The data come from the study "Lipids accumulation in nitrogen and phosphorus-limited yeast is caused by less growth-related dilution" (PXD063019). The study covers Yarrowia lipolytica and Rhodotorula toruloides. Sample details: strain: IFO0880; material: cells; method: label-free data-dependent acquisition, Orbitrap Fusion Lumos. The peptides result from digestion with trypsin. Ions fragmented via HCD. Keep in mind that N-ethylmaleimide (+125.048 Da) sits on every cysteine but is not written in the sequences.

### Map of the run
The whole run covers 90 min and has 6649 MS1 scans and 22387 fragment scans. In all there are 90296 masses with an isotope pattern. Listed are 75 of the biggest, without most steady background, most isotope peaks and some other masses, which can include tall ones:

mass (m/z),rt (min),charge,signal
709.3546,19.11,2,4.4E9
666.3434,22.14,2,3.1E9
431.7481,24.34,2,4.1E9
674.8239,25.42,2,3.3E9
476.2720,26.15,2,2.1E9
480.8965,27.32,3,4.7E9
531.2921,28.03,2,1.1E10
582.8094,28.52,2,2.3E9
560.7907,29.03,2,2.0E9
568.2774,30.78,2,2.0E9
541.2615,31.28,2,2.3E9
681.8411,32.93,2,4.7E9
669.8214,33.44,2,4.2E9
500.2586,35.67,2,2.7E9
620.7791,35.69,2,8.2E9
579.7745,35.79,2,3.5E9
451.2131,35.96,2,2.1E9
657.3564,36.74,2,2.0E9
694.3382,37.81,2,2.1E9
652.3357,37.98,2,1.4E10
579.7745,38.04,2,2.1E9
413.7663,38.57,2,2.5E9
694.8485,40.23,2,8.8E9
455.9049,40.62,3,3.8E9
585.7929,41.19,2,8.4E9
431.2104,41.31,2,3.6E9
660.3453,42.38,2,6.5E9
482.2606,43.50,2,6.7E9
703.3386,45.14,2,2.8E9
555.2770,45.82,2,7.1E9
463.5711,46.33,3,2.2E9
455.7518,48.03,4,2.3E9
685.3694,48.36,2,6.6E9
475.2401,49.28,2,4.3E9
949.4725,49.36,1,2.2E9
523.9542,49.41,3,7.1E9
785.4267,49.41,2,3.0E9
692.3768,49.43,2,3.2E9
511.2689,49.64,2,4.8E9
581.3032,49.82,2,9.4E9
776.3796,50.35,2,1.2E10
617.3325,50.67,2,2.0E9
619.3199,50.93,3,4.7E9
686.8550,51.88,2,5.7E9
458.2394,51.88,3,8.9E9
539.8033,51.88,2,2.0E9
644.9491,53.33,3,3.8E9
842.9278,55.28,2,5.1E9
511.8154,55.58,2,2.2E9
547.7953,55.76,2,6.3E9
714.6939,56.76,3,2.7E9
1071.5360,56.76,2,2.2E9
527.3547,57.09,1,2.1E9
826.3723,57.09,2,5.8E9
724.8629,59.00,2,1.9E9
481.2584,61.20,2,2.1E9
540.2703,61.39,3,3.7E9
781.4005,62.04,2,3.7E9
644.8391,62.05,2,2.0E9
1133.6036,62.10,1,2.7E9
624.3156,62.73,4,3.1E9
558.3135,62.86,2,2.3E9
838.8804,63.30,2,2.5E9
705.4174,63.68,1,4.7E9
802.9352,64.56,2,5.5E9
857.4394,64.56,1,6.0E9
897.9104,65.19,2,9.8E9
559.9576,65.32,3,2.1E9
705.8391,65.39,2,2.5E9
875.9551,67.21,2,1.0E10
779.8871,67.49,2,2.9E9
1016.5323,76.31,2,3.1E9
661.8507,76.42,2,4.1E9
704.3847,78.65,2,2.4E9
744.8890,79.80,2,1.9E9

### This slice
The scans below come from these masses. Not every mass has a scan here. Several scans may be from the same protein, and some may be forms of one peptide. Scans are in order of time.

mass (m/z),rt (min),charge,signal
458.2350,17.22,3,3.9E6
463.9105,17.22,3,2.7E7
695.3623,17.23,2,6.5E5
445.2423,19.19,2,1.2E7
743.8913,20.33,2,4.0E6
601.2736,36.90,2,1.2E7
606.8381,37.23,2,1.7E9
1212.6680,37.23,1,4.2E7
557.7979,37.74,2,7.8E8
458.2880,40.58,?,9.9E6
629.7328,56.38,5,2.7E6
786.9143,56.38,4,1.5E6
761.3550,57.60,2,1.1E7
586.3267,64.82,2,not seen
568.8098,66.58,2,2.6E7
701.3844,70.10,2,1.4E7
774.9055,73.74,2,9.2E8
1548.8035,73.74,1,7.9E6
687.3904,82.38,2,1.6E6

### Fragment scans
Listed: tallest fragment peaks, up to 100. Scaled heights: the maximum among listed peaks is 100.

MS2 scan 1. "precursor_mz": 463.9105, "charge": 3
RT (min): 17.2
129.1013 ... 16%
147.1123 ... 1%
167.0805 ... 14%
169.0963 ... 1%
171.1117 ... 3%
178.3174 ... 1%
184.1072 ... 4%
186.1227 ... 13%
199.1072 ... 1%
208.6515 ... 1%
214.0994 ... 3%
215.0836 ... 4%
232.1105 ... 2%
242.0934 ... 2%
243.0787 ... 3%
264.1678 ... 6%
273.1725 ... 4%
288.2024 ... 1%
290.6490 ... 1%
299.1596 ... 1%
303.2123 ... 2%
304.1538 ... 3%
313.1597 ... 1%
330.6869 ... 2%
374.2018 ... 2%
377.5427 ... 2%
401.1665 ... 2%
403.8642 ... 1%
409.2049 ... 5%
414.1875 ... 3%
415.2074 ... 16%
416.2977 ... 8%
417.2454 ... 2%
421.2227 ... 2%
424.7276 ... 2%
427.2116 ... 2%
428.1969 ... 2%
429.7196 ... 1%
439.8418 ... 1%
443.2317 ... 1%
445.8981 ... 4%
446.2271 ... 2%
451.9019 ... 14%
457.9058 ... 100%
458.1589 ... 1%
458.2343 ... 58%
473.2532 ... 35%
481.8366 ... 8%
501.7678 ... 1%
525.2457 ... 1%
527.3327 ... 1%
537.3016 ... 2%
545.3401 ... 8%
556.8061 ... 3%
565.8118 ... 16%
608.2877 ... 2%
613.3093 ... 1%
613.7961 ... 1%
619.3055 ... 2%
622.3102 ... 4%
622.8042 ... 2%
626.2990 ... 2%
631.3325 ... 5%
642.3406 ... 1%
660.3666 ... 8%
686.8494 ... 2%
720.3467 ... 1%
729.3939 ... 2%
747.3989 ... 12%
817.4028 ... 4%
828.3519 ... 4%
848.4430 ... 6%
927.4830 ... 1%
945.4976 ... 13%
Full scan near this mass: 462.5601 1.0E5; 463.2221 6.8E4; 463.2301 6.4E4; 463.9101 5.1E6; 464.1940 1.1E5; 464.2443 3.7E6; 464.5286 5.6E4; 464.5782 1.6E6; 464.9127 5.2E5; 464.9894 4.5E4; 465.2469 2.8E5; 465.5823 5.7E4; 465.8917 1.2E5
Suggested sequence: QMGKPTSDELRK (confidence 99%)
Source protein: Nuclear movement protein nudC (FGENESH: predicted gene_2.716, A0A0K3CER4)
Fragment assignments: 129.10 [y1-H2O], 147.11 [y1], 171.11 [PT-CO internal], 186.12 [GK internal], 199.11 [PT internal], 208.65 [y3^2], 232.11 [a2], 242.09 [b2-H2O], 243.08 [b2-NH3], 264.17 [y4-H2O^2], 273.17 [y4^2], 303.21 [y2], 313.16 [b6-H2O^2], 330.69 [y5^2], 374.20 [y6^2], 377.54 [y10^3], 401.17 [PTSD internal], 414.19 [b8-H2O^2], 416.30 [y3], 421.22 [y11^3], 424.73 [y7^2], 427.21 [b4-H2O], 428.20 [b4-NH3], 457.91 [p-H2O^3], 458.23 [p-NH3^3], 473.25 [y8^2], 525.25 [b5-NH3], 527.33 [y4-H2O], 537.30 [y9^2], 545.34 [y4], 556.81 [y10-H2O^2], 565.81 [y10^2], 613.31 [b11-H2O^2], 613.80 [b11-NH3^2], 622.31 [b11^2], 626.30 [b6-NH3], 631.33 [y11^2], 660.37 [y5], 729.39 [y6-H2O], 747.40 [y6], 828.35 [b8-NH3], 848.44 [y7], 927.48 [y8-H2O], 945.50 [y8]

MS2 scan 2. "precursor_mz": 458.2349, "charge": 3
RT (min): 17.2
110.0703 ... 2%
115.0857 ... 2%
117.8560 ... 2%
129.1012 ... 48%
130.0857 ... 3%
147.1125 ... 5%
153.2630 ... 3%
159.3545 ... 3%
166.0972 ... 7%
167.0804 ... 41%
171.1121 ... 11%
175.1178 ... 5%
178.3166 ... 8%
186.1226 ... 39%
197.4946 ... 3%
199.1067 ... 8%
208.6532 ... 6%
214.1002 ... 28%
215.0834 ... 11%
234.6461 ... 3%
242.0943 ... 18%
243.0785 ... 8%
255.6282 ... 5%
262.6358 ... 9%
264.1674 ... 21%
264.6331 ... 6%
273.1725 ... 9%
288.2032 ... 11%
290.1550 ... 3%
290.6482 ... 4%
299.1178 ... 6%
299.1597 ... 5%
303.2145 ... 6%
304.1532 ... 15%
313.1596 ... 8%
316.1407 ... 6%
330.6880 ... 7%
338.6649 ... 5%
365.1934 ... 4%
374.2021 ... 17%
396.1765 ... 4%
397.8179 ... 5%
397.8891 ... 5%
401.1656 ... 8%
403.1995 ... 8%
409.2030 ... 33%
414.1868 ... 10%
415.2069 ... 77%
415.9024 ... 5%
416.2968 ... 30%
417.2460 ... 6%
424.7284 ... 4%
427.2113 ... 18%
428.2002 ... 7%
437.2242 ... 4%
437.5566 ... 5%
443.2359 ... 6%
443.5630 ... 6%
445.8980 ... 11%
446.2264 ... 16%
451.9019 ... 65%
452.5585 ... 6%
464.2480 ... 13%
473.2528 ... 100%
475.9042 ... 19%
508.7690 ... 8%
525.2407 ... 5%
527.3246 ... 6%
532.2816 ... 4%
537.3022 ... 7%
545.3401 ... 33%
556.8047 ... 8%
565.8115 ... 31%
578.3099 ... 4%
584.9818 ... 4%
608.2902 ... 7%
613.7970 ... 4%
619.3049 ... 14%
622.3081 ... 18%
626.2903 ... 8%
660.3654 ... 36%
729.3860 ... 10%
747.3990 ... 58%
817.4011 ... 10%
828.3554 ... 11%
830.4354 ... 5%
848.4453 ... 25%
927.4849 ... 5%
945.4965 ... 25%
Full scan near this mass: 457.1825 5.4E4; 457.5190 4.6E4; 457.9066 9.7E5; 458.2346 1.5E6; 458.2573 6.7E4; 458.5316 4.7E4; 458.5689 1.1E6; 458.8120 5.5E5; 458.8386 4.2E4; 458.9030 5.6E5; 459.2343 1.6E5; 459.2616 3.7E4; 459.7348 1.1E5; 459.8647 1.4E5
Compared with scan 1, this peptide measures about 17.03 Da lighter. Recurring here: scan 1's y6, y6^2, y7, y7^2, y8, y8^2, y9^2 and y10^2. Shifted by that mass, divided by the ion's charge: scan 1's b11^2 to 613.80.
Suggested sequence: (-17.03)-QMGKPTSDELRK (confidence 99%)
Source protein: Nuclear movement protein nudC (FGENESH: predicted gene_2.716, A0A0K3CER4)
Fragment assignments: 129.10 [y1-H2O], 130.09 [y1-NH3], 147.11 [y1], 171.11 [PT-CO internal], 186.12 [GK internal], 199.11 [PT internal], 208.65 [y3^2], 215.08 [a2], 243.08 [b2], 264.17 [y4-H2O^2], 273.17 [y4^2], 303.21 [y2], 330.69 [y5^2], 365.19 [y6-H2O^2], 374.20 [y6^2], 401.17 [PTSD internal], 416.30 [y3], 424.73 [y7^2], 428.20 [b4], 452.56 [p-NH3^3], 464.25 [y8-H2O^2], 473.25 [y8^2], 525.24 [b5], 527.32 [y4-H2O], 537.30 [y9^2], 545.34 [y4], 556.80 [y10-H2O^2], 565.81 [y10^2], 608.29 [b6-H2O], 613.80 [b11^2], 626.29 [b6], 660.37 [y5], 729.39 [y6-H2O], 747.40 [y6], 828.36 [b8], 830.44 [y7-H2O], 848.45 [y7], 927.48 [y8-H2O], 945.50 [y8]

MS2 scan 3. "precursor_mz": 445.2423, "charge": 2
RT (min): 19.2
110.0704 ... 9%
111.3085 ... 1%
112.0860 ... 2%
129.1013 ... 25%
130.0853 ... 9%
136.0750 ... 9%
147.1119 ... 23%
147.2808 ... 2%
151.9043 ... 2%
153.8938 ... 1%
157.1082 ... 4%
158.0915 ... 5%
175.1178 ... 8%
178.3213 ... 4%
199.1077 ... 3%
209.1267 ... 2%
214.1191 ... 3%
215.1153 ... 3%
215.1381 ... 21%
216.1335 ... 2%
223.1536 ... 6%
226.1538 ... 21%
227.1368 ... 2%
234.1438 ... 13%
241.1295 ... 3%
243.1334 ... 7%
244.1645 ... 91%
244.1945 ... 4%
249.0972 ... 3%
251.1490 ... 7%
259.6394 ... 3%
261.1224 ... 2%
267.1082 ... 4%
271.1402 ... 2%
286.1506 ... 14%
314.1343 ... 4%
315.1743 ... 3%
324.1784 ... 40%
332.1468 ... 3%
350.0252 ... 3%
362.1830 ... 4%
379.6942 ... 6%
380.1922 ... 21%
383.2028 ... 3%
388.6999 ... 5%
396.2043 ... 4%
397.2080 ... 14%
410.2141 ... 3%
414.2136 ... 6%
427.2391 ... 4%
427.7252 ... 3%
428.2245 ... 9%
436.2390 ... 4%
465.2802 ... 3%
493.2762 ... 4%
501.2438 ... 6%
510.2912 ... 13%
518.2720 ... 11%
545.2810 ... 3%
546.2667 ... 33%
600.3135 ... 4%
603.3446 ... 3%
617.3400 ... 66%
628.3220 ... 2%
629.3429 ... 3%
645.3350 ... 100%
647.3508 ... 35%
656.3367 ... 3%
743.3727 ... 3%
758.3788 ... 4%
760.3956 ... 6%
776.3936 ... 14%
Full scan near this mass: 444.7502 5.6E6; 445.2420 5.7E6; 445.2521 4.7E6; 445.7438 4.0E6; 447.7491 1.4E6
Suggested sequence: LEHIYSK (confidence 99%)
Source protein: Eukaryotic translation initiation factor 3 subunit C (NIP1, A0A2T0AEI7)
Fragment assignments: 110.07 [Imm-H], 129.10 [y1-H2O], 130.09 [y1-NH3], 136.08 [Imm-Y], 147.11 [y1], 215.14 [a2], 216.13 [y2-H2O], 234.14 [y2], 243.13 [b2], 315.17 [y5-H2O^2], 324.18 [y5^2], 362.18 [b3-H2O], 379.69 [y6-H2O^2], 380.19 [b3], 388.70 [y6^2], 397.21 [y3], 414.21 [HIY internal], 436.24 [p-H2O^2], 465.28 [a4], 493.28 [b4], 501.24 [HIYS internal], 510.29 [y4], 629.34 [y5-H2O], 647.35 [y5], 656.34 [b5], 743.37 [b6], 758.38 [y6-H2O], 776.39 [y6]

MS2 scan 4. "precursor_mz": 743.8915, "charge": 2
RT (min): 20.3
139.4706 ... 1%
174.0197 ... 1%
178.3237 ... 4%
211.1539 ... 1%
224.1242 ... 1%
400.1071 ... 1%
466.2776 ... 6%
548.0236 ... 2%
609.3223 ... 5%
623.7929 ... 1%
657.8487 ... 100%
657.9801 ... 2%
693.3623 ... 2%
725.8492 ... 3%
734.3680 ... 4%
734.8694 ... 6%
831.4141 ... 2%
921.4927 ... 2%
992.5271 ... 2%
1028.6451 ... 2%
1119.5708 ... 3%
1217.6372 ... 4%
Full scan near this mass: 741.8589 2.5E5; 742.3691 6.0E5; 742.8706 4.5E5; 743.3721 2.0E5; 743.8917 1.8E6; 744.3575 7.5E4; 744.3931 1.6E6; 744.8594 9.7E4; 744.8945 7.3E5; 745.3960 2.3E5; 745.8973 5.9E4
Suggested sequence: ATPPQAQQQAPPPR (confidence 90%)
Source protein: Uncharacterized protein (AAT19DRAFT_9327, A0A2T0A1U9)
Fragment assignments: 466.28 [y4], 609.32 [y11^2], 657.85 [y12^2], 921.49 [y8], 992.53 [y9], 1217.64 [y11]

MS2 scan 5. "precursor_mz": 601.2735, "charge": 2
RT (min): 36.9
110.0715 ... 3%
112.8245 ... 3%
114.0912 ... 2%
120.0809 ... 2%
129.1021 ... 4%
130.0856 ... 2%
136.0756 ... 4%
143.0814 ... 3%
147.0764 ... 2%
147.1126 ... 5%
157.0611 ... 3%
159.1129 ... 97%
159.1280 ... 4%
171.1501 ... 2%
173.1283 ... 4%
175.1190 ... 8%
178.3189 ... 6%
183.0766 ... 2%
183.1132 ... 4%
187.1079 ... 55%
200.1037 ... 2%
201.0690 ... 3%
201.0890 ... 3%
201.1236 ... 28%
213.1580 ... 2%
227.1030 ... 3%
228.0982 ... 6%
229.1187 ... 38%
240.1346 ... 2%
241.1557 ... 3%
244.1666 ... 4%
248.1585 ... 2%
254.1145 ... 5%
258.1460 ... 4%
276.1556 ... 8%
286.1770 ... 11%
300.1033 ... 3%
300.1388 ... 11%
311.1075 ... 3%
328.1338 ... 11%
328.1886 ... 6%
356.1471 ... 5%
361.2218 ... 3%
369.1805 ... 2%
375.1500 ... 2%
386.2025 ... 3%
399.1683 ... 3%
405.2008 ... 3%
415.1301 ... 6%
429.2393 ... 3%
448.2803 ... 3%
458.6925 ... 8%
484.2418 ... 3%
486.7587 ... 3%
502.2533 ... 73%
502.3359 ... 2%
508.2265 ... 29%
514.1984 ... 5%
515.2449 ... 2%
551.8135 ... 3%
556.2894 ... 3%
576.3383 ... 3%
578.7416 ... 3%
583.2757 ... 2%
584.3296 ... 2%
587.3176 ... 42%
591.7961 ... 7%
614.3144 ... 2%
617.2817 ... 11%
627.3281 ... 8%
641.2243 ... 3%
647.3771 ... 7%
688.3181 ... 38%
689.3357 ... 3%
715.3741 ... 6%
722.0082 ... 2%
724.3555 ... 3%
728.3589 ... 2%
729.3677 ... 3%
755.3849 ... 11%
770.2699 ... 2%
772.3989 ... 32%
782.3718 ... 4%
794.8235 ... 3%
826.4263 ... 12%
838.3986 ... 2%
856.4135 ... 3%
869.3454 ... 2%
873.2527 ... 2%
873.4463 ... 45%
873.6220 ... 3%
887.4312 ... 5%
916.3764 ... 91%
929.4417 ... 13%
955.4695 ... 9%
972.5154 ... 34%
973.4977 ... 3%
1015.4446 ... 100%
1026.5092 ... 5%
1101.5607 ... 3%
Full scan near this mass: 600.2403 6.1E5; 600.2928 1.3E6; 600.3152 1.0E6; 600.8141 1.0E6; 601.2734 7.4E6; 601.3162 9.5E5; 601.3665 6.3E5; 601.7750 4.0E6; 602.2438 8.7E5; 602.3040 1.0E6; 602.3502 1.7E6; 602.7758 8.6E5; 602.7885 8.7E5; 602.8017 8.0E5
Suggested sequence: SVVCADPEEK (confidence 99%)
Source protein: Aspartate aminotransferase (Rt10032_c05g2275, A0A511KD06)
Fragment assignments: 129.10 [y1-H2O], 130.09 [y1-NH3], 147.11 [y1], 159.11 [a2], 187.11 [b2], 227.10 [PE internal], 258.15 [y2-H2O], 276.16 [y2], 286.18 [b3], 300.10 [CA internal], 300.14 [y5-H2O^2], 328.13 [VC internal], 356.15 [PEE internal], 399.17 [VCA internal], 405.20 [y3], 415.13 [CAD internal], 458.69 [y7^2], 484.24 [y4-H2O], 502.25 [y4], 508.23 [y8^2], 514.20 [VCAD internal], 617.28 [y5], 688.32 [y6], 916.38 [y7], 1015.44 [y8]

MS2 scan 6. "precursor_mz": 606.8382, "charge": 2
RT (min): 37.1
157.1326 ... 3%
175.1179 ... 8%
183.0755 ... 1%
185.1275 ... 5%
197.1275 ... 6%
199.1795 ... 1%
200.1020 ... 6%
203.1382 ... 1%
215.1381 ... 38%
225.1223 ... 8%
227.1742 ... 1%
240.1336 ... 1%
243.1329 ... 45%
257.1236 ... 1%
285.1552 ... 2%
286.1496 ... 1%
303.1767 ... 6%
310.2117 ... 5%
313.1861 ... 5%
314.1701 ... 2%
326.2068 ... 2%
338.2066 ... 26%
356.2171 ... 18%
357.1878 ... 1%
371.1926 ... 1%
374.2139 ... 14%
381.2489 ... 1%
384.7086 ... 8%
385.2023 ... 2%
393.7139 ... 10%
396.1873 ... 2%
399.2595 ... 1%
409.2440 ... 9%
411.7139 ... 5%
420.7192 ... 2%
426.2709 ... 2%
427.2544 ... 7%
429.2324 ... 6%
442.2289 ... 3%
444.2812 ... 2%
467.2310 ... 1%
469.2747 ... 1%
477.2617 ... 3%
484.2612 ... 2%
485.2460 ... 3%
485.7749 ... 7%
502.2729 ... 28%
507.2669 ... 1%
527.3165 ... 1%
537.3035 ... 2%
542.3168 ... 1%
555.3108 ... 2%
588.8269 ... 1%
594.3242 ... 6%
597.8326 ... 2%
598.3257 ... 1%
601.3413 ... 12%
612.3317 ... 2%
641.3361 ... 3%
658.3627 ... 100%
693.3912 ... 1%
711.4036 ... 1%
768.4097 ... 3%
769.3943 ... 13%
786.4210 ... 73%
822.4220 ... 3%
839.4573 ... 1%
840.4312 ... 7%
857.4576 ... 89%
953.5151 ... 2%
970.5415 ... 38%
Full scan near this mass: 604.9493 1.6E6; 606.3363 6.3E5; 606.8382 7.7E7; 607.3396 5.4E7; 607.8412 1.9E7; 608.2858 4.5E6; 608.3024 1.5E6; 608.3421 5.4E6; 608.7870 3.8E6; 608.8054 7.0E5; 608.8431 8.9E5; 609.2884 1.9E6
Suggested sequence: ELLAQGVQAQR (confidence 99%)
Source protein: Eukaryotic translation initiation factor 3 subunit C (NIP1, A0A2T0AEI7)
Fragment assignments: 157.13 [LA-CO internal], 175.12 [y1], 185.13 [LA internal], 199.18 [LL-CO internal], 200.10 [AQ internal], 215.14 [a2], 225.12 [b2-H2O], 227.17 [LL internal], 243.13 [b2], 257.12 [AQG internal], 285.16 [QGV internal], 286.15 [y2-NH3], 303.18 [y2], 313.19 [LAQ internal], 338.21 [b3-H2O], 356.22 [b3], 357.19 [y3-NH3], 374.21 [y3], 385.20 [y7-NH3^2], 393.71 [y7^2], 399.26 [a4], 409.24 [b4-H2O], 420.72 [y8-NH3^2], 426.27 [LLAQ internal], 427.25 [b4], 429.23 [y8^2], 477.26 [y9-NH3^2], 484.26 [y4-H2O], 485.25 [y4-NH3], 485.77 [y9^2], 502.27 [y4], 527.32 [a5], 537.30 [b5-H2O], 542.32 [y10^2], 555.31 [b5], 594.32 [b6-H2O], 597.83 [p-H2O^2], 598.33 [p-NH3^2], 601.34 [y5], 612.33 [b6], 641.34 [y6-NH3], 658.36 [y6], 693.39 [b7-H2O], 711.40 [b7], 769.39 [y7-NH3], 786.42 [y7], 839.46 [b8], 840.43 [y8-NH3], 857.46 [y8], 953.52 [y9-NH3], 970.54 [y9]

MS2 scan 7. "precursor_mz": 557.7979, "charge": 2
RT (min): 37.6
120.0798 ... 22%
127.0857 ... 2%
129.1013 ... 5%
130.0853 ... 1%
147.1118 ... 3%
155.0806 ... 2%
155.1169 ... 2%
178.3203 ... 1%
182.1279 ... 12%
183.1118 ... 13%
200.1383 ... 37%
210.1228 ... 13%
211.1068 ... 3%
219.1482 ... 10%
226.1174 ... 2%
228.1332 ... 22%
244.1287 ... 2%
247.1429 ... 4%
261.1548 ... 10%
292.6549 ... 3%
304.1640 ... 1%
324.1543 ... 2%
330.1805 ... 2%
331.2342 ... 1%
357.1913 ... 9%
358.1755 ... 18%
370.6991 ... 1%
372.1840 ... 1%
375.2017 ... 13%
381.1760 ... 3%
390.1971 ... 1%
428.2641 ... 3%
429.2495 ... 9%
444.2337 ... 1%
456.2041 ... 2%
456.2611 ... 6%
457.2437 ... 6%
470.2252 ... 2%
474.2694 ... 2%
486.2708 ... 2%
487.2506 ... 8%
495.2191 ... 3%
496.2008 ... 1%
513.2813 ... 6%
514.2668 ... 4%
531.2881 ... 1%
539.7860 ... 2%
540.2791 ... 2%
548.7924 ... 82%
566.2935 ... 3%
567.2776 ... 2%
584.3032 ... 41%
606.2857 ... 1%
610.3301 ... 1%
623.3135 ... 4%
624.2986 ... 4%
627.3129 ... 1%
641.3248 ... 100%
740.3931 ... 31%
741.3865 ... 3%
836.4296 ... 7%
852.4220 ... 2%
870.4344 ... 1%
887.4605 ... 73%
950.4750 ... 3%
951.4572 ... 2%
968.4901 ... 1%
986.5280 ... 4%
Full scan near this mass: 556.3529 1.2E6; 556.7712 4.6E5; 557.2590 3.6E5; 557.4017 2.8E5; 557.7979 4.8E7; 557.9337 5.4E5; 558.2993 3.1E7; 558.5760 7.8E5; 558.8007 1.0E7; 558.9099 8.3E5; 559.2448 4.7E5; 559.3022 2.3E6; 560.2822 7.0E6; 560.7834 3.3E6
Suggested sequence: QVFVGPPENK (confidence 99%)
Source protein: Eukaryotic translation initiation factor 3 subunit C (NIP1, A0A2T0AEI7)
Fragment assignments: 120.08 [Imm-F], 127.09 [GP-CO internal], 129.10 [y1-H2O], 130.09 [y1-NH3], 147.11 [y1], 155.08 [GP internal], 200.14 [a2], 210.12 [b2-H2O], 211.11 [b2-NH3], 219.15 [VF-CO internal], 228.13 [b2], 244.13 [y2-NH3], 247.14 [VF internal], 261.15 [y2], 292.65 [y5^2], 304.16 [FVG internal], 324.15 [PPE internal], 357.19 [b3-H2O], 358.18 [b3-NH3], 370.70 [y7^2], 372.18 [y3-H2O], 375.20 [b3], 381.18 [GPPE internal], 390.20 [y3], 444.23 [y8^2], 456.26 [b4-H2O], 457.24 [b4-NH3], 470.23 [y4-NH3], 474.27 [b4], 487.25 [y4], 513.28 [b5-H2O], 514.27 [b5-NH3], 531.29 [b5], 548.79 [p-H2O^2], 566.29 [y5-H2O], 567.28 [y5-NH3], 584.30 [y5], 610.33 [b6-H2O], 623.31 [y6-H2O], 624.30 [y6-NH3], 641.32 [y6], 740.39 [y7], 836.43 [b8-H2O], 870.43 [y8-NH3], 887.46 [y8], 950.48 [b9-H2O], 951.46 [b9-NH3], 968.49 [b9], 986.53 [y9]

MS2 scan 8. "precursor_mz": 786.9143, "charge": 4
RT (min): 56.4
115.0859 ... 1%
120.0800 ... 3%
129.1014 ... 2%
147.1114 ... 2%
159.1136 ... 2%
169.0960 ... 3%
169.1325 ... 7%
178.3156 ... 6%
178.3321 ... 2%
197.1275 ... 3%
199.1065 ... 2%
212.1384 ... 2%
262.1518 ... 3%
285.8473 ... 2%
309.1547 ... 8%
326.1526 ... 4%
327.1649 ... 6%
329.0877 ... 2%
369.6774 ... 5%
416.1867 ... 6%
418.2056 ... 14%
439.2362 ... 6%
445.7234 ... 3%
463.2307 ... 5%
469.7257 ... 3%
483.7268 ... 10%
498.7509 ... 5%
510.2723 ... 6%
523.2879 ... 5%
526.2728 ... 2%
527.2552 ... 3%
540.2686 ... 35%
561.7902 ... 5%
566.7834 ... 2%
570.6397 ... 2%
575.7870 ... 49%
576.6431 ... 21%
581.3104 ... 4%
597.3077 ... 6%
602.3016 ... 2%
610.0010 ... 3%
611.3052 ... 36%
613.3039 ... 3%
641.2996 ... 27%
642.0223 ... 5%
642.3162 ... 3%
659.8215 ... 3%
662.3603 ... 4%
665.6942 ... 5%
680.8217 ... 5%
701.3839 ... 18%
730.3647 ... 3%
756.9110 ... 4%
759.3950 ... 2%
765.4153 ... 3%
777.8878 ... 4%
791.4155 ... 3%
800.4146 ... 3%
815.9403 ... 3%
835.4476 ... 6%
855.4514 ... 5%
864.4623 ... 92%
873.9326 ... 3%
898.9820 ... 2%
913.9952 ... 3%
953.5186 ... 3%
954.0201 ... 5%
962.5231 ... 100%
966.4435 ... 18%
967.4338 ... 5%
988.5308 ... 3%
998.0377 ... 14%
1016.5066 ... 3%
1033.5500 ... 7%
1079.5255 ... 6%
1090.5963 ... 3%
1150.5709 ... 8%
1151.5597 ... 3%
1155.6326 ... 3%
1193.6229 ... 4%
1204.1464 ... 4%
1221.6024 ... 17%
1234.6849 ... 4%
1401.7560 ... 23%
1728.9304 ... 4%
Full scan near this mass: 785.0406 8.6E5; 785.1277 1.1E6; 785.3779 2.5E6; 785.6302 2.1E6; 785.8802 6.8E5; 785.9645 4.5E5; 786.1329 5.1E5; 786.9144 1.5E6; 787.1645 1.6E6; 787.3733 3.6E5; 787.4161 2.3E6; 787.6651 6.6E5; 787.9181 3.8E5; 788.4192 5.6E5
Suggested sequence: SRGN(+0.98)GPAPPMLAAPVPTQPATSGGLRPPSPHK (confidence 85%)
Source protein: Uncharacterized protein (AAT19DRAFT_9327, A0A2T0A1U9)
Fragment assignments: 129.10 [y1-H2O], 147.11 [y1], 169.10 [PA internal], 169.13 [PV-CO internal], 197.13 [PV internal], 199.11 [PT internal], 309.15 [PTQ-H2O internal], 326.15 [PPM internal], 327.16 [PTQ internal], 369.68 [b8^2], 416.19 [b4], 418.21 [b9^2], 439.24 [PPML internal], 483.73 [b10^2], 510.27 [PPMLA internal], 523.29 [PVPTQ internal], 540.27 [b11^2], 566.78 [b12-H2O^2], 575.79 [b12^2], 576.64 [y17^3], 581.31 [PPMLAA internal], 602.30 [b13-H2O^2], 611.31 [b13^2], 613.30 [a7], 641.30 [b7], 642.02 [y19^3], 659.82 [b14^2], 662.36 [y6], 665.69 [y20^3], 701.38 [y14^2], 765.42 [y15^2], 815.94 [y16^2], 835.45 [y25^3], 855.45 [y17-H2O^2], 864.46 [y17^2], 914.00 [y18^2], 953.52 [y19-H2O^2], 954.02 [y19-NH3^2], 962.52 [y19^2], 966.44 [b10], 998.04 [y20^2], 1033.55 [y21^2], 1079.53 [b11], 1150.57 [b12], 1155.63 [y23^2], 1204.15 [y24^2], 1221.60 [b13], 1401.76 [y14]

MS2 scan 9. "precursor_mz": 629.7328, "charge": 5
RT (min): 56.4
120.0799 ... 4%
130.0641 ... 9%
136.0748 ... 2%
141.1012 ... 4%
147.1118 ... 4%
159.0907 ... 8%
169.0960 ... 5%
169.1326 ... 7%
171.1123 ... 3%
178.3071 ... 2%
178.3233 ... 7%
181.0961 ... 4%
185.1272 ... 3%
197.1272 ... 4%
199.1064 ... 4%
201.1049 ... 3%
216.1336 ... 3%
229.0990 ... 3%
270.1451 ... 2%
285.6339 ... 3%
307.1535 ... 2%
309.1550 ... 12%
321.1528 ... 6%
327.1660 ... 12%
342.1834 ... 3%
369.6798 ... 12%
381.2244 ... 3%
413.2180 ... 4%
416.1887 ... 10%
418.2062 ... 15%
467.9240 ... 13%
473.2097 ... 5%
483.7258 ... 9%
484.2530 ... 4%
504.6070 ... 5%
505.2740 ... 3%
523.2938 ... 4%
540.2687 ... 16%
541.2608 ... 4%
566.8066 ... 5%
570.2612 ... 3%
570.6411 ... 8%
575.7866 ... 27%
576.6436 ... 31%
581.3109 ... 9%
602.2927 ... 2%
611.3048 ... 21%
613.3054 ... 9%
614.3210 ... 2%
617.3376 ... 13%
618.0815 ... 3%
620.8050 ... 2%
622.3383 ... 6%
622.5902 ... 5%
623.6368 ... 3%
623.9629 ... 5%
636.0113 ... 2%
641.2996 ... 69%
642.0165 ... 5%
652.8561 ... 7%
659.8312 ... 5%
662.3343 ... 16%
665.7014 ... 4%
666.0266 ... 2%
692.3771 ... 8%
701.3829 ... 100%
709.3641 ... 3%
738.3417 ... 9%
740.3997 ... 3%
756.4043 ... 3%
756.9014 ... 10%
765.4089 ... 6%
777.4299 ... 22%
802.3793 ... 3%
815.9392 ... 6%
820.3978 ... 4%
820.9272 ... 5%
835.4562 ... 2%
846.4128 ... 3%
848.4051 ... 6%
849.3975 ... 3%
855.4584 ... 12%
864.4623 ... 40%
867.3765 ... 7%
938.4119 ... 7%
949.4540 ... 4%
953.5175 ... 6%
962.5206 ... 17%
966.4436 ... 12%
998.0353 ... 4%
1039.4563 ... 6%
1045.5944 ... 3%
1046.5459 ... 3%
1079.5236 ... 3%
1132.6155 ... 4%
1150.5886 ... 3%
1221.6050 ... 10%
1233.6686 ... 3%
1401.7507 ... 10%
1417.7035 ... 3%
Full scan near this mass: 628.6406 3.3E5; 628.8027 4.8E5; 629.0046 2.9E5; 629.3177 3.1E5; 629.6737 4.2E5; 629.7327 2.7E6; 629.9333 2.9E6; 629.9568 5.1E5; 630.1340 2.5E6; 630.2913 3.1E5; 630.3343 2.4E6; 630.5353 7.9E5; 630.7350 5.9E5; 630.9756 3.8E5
Same neutral mass as scan 8, at another charge and at about the same time. Recurring here: that scan's y16^2, y17^2, y17^3, y19^2, y19^3, y20^2, y20^3 and y25^3.
Suggested sequence: SRGN(+0.98)GPAPPMLAAPVPTQPATSGGLRPPSPHK (confidence 95%)
Source protein: Uncharacterized protein (AAT19DRAFT_9327, A0A2T0A1U9)
Fragment assignments: 141.10 [PA-CO internal], 147.11 [y1], 169.10 [PA internal], 169.13 [PV-CO internal], 171.11 [GL internal], 181.10 [PT-H2O internal], 185.13 [LA internal], 197.13 [PV internal], 199.11 [PT internal], 201.10 [PM-CO internal], 229.10 [PM internal], 270.15 [PAT internal], 285.63 [b6^2], 309.16 [PTQ-H2O internal], 321.15 [b7^2], 327.17 [PTQ internal], 342.18 [PML internal], 369.68 [b8^2], 381.22 [y3], 413.22 [PMLA internal], 416.19 [b4], 418.21 [b9^2], 467.92 [y14^3], 473.21 [b5], 483.73 [b10^2], 523.29 [y10^2], 540.27 [b11^2], 570.26 [b6], 575.79 [b12^2], 576.64 [y17^3], 581.31 [PPMLAA internal], 611.30 [b13^2], 613.31 [a7], 617.34 [y12^2], 641.30 [b7], 642.02 [y19^3], 652.86 [y13^2], 659.83 [b14^2], 665.70 [y20^3], 692.38 [y14-H2O^2], 701.38 [y14^2], 709.36 [b15^2], 756.40 [y15-H2O^2], 756.90 [y15-NH3^2], 765.41 [y15^2], 815.94 [y16^2], 835.46 [y25^3], 855.46 [y17-H2O^2], 864.46 [y17^2], 953.52 [y19-H2O^2], 962.52 [y19^2], 966.44 [b10], 998.04 [y20^2], 1045.59 [y10], 1079.52 [b11], 1132.62 [y11], 1221.61 [b13], 1233.67 [y12], 1401.75 [y14]

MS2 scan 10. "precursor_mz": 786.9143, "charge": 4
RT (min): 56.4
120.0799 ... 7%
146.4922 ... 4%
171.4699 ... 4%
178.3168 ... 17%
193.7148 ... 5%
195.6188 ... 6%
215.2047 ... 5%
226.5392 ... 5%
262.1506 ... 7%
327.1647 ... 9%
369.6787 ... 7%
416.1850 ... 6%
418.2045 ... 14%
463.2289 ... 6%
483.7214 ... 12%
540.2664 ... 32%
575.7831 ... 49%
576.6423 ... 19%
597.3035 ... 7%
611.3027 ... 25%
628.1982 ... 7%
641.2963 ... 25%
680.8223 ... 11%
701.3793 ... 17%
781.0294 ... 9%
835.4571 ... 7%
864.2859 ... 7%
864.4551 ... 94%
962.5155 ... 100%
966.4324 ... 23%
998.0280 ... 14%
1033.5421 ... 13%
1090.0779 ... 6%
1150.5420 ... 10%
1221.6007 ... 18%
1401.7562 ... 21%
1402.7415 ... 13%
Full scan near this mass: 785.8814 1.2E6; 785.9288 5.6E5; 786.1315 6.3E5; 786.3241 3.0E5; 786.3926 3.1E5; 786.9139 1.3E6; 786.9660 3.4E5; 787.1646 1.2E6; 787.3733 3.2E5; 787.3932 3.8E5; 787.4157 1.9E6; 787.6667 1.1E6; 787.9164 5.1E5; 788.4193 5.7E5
Same precursor as scan 8 and at about the same time. The peaks in common include scan 8's y14, y14^2, y17^2, y17^3, y19^2, y20^2, y21^2 and y25^3.
Suggested sequence: SRGN(+0.98)GPAPPMLAAPVPTQPATSGGLRPPSPHK (confidence 85%)
Source protein: Uncharacterized protein (AAT19DRAFT_9327, A0A2T0A1U9)
Fragment assignments: 327.16 [PTQ internal], 369.68 [b8^2], 416.19 [b4], 418.20 [b9^2], 483.72 [b10^2], 540.27 [b11^2], 575.78 [b12^2], 576.64 [y17^3], 611.30 [b13^2], 641.30 [b7], 701.38 [y14^2], 835.46 [y25^3], 864.46 [y17^2], 962.52 [y19^2], 966.43 [b10], 998.03 [y20^2], 1033.54 [y21^2], 1090.08 [y22^2], 1150.54 [b12], 1221.60 [b13], 1401.76 [y14]

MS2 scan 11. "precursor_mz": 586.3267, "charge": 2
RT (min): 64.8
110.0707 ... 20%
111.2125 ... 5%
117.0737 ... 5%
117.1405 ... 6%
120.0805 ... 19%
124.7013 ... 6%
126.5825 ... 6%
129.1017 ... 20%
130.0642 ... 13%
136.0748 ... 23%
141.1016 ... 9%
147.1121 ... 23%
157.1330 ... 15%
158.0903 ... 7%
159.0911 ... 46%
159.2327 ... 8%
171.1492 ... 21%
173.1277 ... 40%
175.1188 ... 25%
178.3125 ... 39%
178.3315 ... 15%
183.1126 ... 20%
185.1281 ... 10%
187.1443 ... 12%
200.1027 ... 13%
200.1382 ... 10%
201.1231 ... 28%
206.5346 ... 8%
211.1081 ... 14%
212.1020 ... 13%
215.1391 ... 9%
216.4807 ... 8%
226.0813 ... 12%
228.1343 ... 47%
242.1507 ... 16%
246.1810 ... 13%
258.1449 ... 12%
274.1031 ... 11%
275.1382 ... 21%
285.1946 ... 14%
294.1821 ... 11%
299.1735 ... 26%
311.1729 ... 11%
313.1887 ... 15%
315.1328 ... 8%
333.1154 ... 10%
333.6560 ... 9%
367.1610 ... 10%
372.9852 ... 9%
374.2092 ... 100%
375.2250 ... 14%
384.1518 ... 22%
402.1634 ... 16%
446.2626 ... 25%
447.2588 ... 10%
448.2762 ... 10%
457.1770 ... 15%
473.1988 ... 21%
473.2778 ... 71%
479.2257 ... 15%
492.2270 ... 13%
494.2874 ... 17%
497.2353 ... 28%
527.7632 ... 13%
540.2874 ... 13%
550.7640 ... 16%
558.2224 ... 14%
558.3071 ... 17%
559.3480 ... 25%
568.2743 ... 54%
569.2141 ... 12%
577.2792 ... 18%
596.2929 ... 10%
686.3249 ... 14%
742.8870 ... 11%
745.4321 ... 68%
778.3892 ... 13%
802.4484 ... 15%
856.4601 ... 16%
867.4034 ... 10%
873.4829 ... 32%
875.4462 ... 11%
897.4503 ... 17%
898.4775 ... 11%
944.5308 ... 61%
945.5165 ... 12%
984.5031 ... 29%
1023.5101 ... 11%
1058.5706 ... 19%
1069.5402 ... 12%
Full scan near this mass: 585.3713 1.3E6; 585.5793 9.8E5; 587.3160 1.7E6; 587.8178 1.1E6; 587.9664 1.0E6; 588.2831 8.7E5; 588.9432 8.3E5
Suggested sequence: LNAQWLAEVK (confidence 99%)
Source protein: Aspartate aminotransferase (Rt10032_c05g2275, A0A511KD06)
Fragment assignments: 129.10 [y1-H2O], 147.11 [y1], 159.09 [Imm-W], 200.14 [a2], 211.11 [b2-NH3], 228.13 [b2], 246.18 [y2], 299.17 [b3], 375.23 [y3], 446.26 [y4], 559.35 [y5], 596.29 [b5-NH3], 745.43 [y6], 856.46 [y7-NH3], 873.48 [y7], 944.53 [y8], 1058.57 [y9]

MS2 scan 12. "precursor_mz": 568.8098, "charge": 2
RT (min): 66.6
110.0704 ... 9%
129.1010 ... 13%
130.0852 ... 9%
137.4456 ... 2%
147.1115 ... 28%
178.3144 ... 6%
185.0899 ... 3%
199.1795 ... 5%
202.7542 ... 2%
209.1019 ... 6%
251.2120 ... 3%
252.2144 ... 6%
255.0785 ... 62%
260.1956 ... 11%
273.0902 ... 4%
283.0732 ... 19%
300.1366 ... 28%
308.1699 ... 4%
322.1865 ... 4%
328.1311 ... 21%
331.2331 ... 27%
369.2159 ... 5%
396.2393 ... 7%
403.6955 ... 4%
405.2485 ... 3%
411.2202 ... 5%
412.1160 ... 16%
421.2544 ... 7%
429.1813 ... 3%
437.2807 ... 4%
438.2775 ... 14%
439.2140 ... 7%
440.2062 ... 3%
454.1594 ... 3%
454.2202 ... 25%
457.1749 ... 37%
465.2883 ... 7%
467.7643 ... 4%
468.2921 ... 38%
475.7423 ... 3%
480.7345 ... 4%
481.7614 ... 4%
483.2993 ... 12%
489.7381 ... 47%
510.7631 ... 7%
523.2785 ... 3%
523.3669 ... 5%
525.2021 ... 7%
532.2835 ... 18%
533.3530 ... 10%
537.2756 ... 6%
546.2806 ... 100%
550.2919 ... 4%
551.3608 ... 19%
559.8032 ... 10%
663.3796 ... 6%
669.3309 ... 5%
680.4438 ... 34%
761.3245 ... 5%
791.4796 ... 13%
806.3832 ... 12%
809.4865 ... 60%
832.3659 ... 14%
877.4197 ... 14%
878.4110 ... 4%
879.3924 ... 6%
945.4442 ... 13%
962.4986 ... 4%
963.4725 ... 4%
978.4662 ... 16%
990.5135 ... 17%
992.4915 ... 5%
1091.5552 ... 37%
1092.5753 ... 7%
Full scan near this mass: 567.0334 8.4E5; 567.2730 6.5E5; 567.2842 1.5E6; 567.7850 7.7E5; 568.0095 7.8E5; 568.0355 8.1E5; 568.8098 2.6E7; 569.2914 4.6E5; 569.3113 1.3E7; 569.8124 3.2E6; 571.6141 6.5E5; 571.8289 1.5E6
Suggested sequence: CVELVHAIK (confidence 99%)
Source protein: Eukaryotic translation initiation factor 3 subunit C (NIP1, A0A2T0AEI7)
Fragment assignments: 110.07 [Imm-H], 129.10 [y1-H2O], 130.09 [y1-NH3], 147.11 [y1], 260.20 [y2], 300.14 [a2], 308.17 [VHA internal], 322.19 [HAI internal], 328.13 [b2], 331.23 [y3], 396.24 [y7-H2O^2], 403.70 [b6^2], 405.25 [y7^2], 421.25 [LVHA internal], 429.18 [a3], 439.21 [b7^2], 457.17 [b3], 468.29 [y4], 559.80 [p-H2O^2], 669.33 [b5], 680.44 [y6], 791.48 [y7-H2O], 806.38 [b6], 809.49 [y7], 877.42 [b7], 990.51 [b8]

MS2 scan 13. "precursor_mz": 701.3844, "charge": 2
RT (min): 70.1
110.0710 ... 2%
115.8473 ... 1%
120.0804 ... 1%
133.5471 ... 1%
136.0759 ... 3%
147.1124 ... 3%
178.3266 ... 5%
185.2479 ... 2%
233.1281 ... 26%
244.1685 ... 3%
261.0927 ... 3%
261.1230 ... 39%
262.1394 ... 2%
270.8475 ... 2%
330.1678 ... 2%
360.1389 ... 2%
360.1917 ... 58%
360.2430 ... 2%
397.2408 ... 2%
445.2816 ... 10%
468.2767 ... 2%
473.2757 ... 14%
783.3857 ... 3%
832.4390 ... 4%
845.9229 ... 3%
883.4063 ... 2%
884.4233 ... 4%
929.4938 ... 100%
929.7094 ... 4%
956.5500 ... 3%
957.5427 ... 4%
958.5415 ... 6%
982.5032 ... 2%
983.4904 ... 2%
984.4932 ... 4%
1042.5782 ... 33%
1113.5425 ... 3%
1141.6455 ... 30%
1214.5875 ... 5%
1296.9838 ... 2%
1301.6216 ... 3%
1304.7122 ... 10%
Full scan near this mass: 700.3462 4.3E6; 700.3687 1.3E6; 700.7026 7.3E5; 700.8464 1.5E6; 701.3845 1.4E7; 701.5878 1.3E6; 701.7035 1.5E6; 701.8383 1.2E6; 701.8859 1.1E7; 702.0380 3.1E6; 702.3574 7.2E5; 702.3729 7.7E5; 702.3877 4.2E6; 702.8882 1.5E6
Suggested sequence: PYVLPSVLAAEDK (confidence 99%)
Source protein: Aspartate aminotransferase (Rt10032_c05g2275, A0A511KD06)
Fragment assignments: 136.08 [Imm-Y], 147.11 [y1], 233.13 [a2], 261.12 [b2], 262.14 [y2], 360.19 [b3], 445.28 [a4], 473.28 [b4], 832.44 [y8], 929.49 [y9], 1042.58 [y10], 1141.65 [y11], 1304.71 [y12]

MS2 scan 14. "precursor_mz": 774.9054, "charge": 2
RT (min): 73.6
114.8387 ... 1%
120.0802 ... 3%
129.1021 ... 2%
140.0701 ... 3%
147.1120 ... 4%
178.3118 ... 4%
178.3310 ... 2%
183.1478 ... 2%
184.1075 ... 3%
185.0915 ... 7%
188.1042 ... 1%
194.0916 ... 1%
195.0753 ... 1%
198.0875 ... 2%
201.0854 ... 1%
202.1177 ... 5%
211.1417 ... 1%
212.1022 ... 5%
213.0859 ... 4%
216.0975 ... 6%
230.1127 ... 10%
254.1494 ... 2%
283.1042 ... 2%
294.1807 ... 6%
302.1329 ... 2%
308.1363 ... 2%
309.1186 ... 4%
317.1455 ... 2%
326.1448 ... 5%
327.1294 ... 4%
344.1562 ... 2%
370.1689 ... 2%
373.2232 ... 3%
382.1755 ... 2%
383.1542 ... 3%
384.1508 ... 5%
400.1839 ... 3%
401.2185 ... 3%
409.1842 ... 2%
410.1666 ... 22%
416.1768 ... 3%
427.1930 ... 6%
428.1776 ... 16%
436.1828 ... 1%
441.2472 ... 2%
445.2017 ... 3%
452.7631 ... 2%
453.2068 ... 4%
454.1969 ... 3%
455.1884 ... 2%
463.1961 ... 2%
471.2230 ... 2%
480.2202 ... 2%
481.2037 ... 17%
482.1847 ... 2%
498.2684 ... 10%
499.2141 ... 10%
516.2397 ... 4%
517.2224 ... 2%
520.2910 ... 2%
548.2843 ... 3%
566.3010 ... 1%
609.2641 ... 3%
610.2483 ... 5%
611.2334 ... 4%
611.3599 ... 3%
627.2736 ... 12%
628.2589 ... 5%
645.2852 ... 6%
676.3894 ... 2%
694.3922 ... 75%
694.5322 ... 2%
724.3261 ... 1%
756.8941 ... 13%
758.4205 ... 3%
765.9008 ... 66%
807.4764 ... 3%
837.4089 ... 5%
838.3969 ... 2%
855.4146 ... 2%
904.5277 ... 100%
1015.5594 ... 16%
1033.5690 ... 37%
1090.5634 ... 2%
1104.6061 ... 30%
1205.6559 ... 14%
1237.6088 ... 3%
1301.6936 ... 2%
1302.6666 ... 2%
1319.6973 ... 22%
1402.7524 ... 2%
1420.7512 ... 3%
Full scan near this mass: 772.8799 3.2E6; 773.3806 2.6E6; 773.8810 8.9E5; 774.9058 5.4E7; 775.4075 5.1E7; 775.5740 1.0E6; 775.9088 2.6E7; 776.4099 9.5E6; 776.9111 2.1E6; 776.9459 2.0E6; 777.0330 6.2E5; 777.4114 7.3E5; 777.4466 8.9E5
Suggested sequence: QTNTAEPIPVGFFK (confidence 99%)
Source protein: Eukaryotic translation initiation factor 3 subunit C (NIP1, A0A2T0AEI7)
Fragment assignments: 120.08 [Imm-F], 129.10 [y1-H2O], 147.11 [y1], 183.15 [PI-CO internal], 188.10 [TN-CO internal], 198.09 [TN-H2O internal], 201.09 [AE internal], 202.12 [a2], 211.14 [PI internal], 212.10 [b2-H2O], 213.09 [b2-NH3], 216.10 [TN internal], 230.11 [b2], 254.15 [PVG internal], 294.18 [y2], 302.13 [TAE internal], 317.15 [TNT internal], 326.14 [b3-H2O], 327.13 [b3-NH3], 344.16 [b3], 401.22 [PVGF internal], 416.18 [NTAE internal], 427.19 [b4-H2O], 428.18 [b4-NH3], 441.25 [y3], 445.20 [b4], 452.76 [y8^2], 498.27 [y4], 499.21 [b5-NH3], 516.24 [b5], 548.28 [PVGFF internal], 627.27 [b6-H2O], 628.26 [b6-NH3], 645.29 [b6], 694.39 [y6], 724.33 [b7-H2O], 765.90 [p-H2O^2], 807.48 [y7], 837.41 [b8-H2O], 838.40 [b8-NH3], 855.41 [b8], 904.53 [y8], 1015.56 [y9-H2O], 1033.57 [y9], 1090.56 [b11-H2O], 1104.61 [y10], 1205.66 [y11], 1237.61 [b12-H2O], 1301.69 [y12-H2O], 1302.67 [y12-NH3], 1319.70 [y12], 1402.75 [y13-H2O], 1420.75 [y13]

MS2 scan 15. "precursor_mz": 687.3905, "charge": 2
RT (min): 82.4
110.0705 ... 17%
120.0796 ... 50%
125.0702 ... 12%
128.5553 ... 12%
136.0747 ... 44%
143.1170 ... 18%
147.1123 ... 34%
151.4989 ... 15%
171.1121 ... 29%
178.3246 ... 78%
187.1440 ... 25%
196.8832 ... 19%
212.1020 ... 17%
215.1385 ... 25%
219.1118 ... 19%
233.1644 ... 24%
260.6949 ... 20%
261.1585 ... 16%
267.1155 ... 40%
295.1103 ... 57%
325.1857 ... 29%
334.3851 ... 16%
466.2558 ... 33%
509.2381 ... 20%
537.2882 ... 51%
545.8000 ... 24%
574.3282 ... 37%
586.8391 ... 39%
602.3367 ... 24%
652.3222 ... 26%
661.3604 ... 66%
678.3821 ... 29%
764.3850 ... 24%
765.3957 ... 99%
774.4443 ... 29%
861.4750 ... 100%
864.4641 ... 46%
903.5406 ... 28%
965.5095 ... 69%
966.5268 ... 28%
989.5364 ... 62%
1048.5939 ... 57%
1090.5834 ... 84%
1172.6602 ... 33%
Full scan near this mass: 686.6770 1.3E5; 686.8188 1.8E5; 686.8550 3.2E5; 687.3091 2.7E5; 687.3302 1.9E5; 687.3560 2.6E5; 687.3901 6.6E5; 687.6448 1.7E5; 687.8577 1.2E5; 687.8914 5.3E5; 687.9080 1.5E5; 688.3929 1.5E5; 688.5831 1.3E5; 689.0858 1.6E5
Suggested sequence: VAITQSLSGTGALR (confidence 99%)
Source protein: Aspartate aminotransferase (Rt10032_c05g2275, A0A511KD06)
Fragment assignments: 143.12 [a2], 171.11 [b2], 545.80 [y11^2], 574.33 [y6], 602.34 [y12^2], 661.36 [y7], 678.38 [p-H2O^2], 774.44 [y8], 861.48 [y9], 989.54 [y10], 1090.58 [y11]

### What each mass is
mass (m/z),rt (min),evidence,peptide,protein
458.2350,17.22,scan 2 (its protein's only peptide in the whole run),(-17.03)-QMGKPTSDELRK,Nuclear movement protein nudC (A0A0K3CER4) (rests on one peptide)
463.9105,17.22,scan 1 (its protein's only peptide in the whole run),QMGKPTSDELRK,Nuclear movement protein nudC (A0A0K3CER4) (rests on one peptide)
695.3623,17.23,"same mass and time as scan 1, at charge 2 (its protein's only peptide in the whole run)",QMGKPTSDELRK,Nuclear movement protein nudC (A0A0K3CER4) (rests on one peptide)
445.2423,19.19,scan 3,LEHIYSK,NIP1
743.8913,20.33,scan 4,ATPPQAQQQAPPPR,Uncharacterized protein (A0A2T0A1U9)
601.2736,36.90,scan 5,SVVCADPEEK,Aspartate aminotransferase (A0A511KD06)
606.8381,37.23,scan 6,ELLAQGVQAQR,NIP1
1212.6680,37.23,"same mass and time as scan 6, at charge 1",ELLAQGVQAQR,NIP1
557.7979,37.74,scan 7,QVFVGPPENK,NIP1
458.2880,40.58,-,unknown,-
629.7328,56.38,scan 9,SRGN(+0.98)GPAPPMLAAPVPTQPATSGGLRPPSPHK,Uncharacterized protein (A0A2T0A1U9)
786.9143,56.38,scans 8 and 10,SRGN(+0.98)GPAPPMLAAPVPTQPATSGGLRPPSPHK,Uncharacterized protein (A0A2T0A1U9)
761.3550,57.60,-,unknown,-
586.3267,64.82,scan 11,LNAQWLAEVK,Aspartate aminotransferase (A0A511KD06)
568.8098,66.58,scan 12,CVELVHAIK,NIP1
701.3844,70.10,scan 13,PYVLPSVLAAEDK,Aspartate aminotransferase (A0A511KD06)
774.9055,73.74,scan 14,QTNTAEPIPVGFFK,NIP1
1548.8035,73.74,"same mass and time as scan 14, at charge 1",QTNTAEPIPVGFFK,NIP1
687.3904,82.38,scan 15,VAITQSLSGTGALR,Aspartate aminotransferase (A0A511KD06)

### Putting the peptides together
- Scans 3, 6, 7, 12 and 14: 5 peptides of Eukaryotic translation initiation factor 3 subunit C (NIP1, A0A2T0AEI7). These scans cover residues 79-92, 388-394, 529-539, 612-621 and 640-648 of its 834 residues.
- Scans 4, 8, 9 and 10: 2 peptides of Uncharacterized protein (AAT19DRAFT_9327, A0A2T0A1U9). These scans cover residues 232-263 and 370-383 of its 500 residues.
- Scans 5, 11, 13 and 15: 4 peptides of Aspartate aminotransferase (Rt10032_c05g2275, A0A511KD06). These scans cover residues 66-78, 118-131, 284-293 and 328-337 of its 425 residues.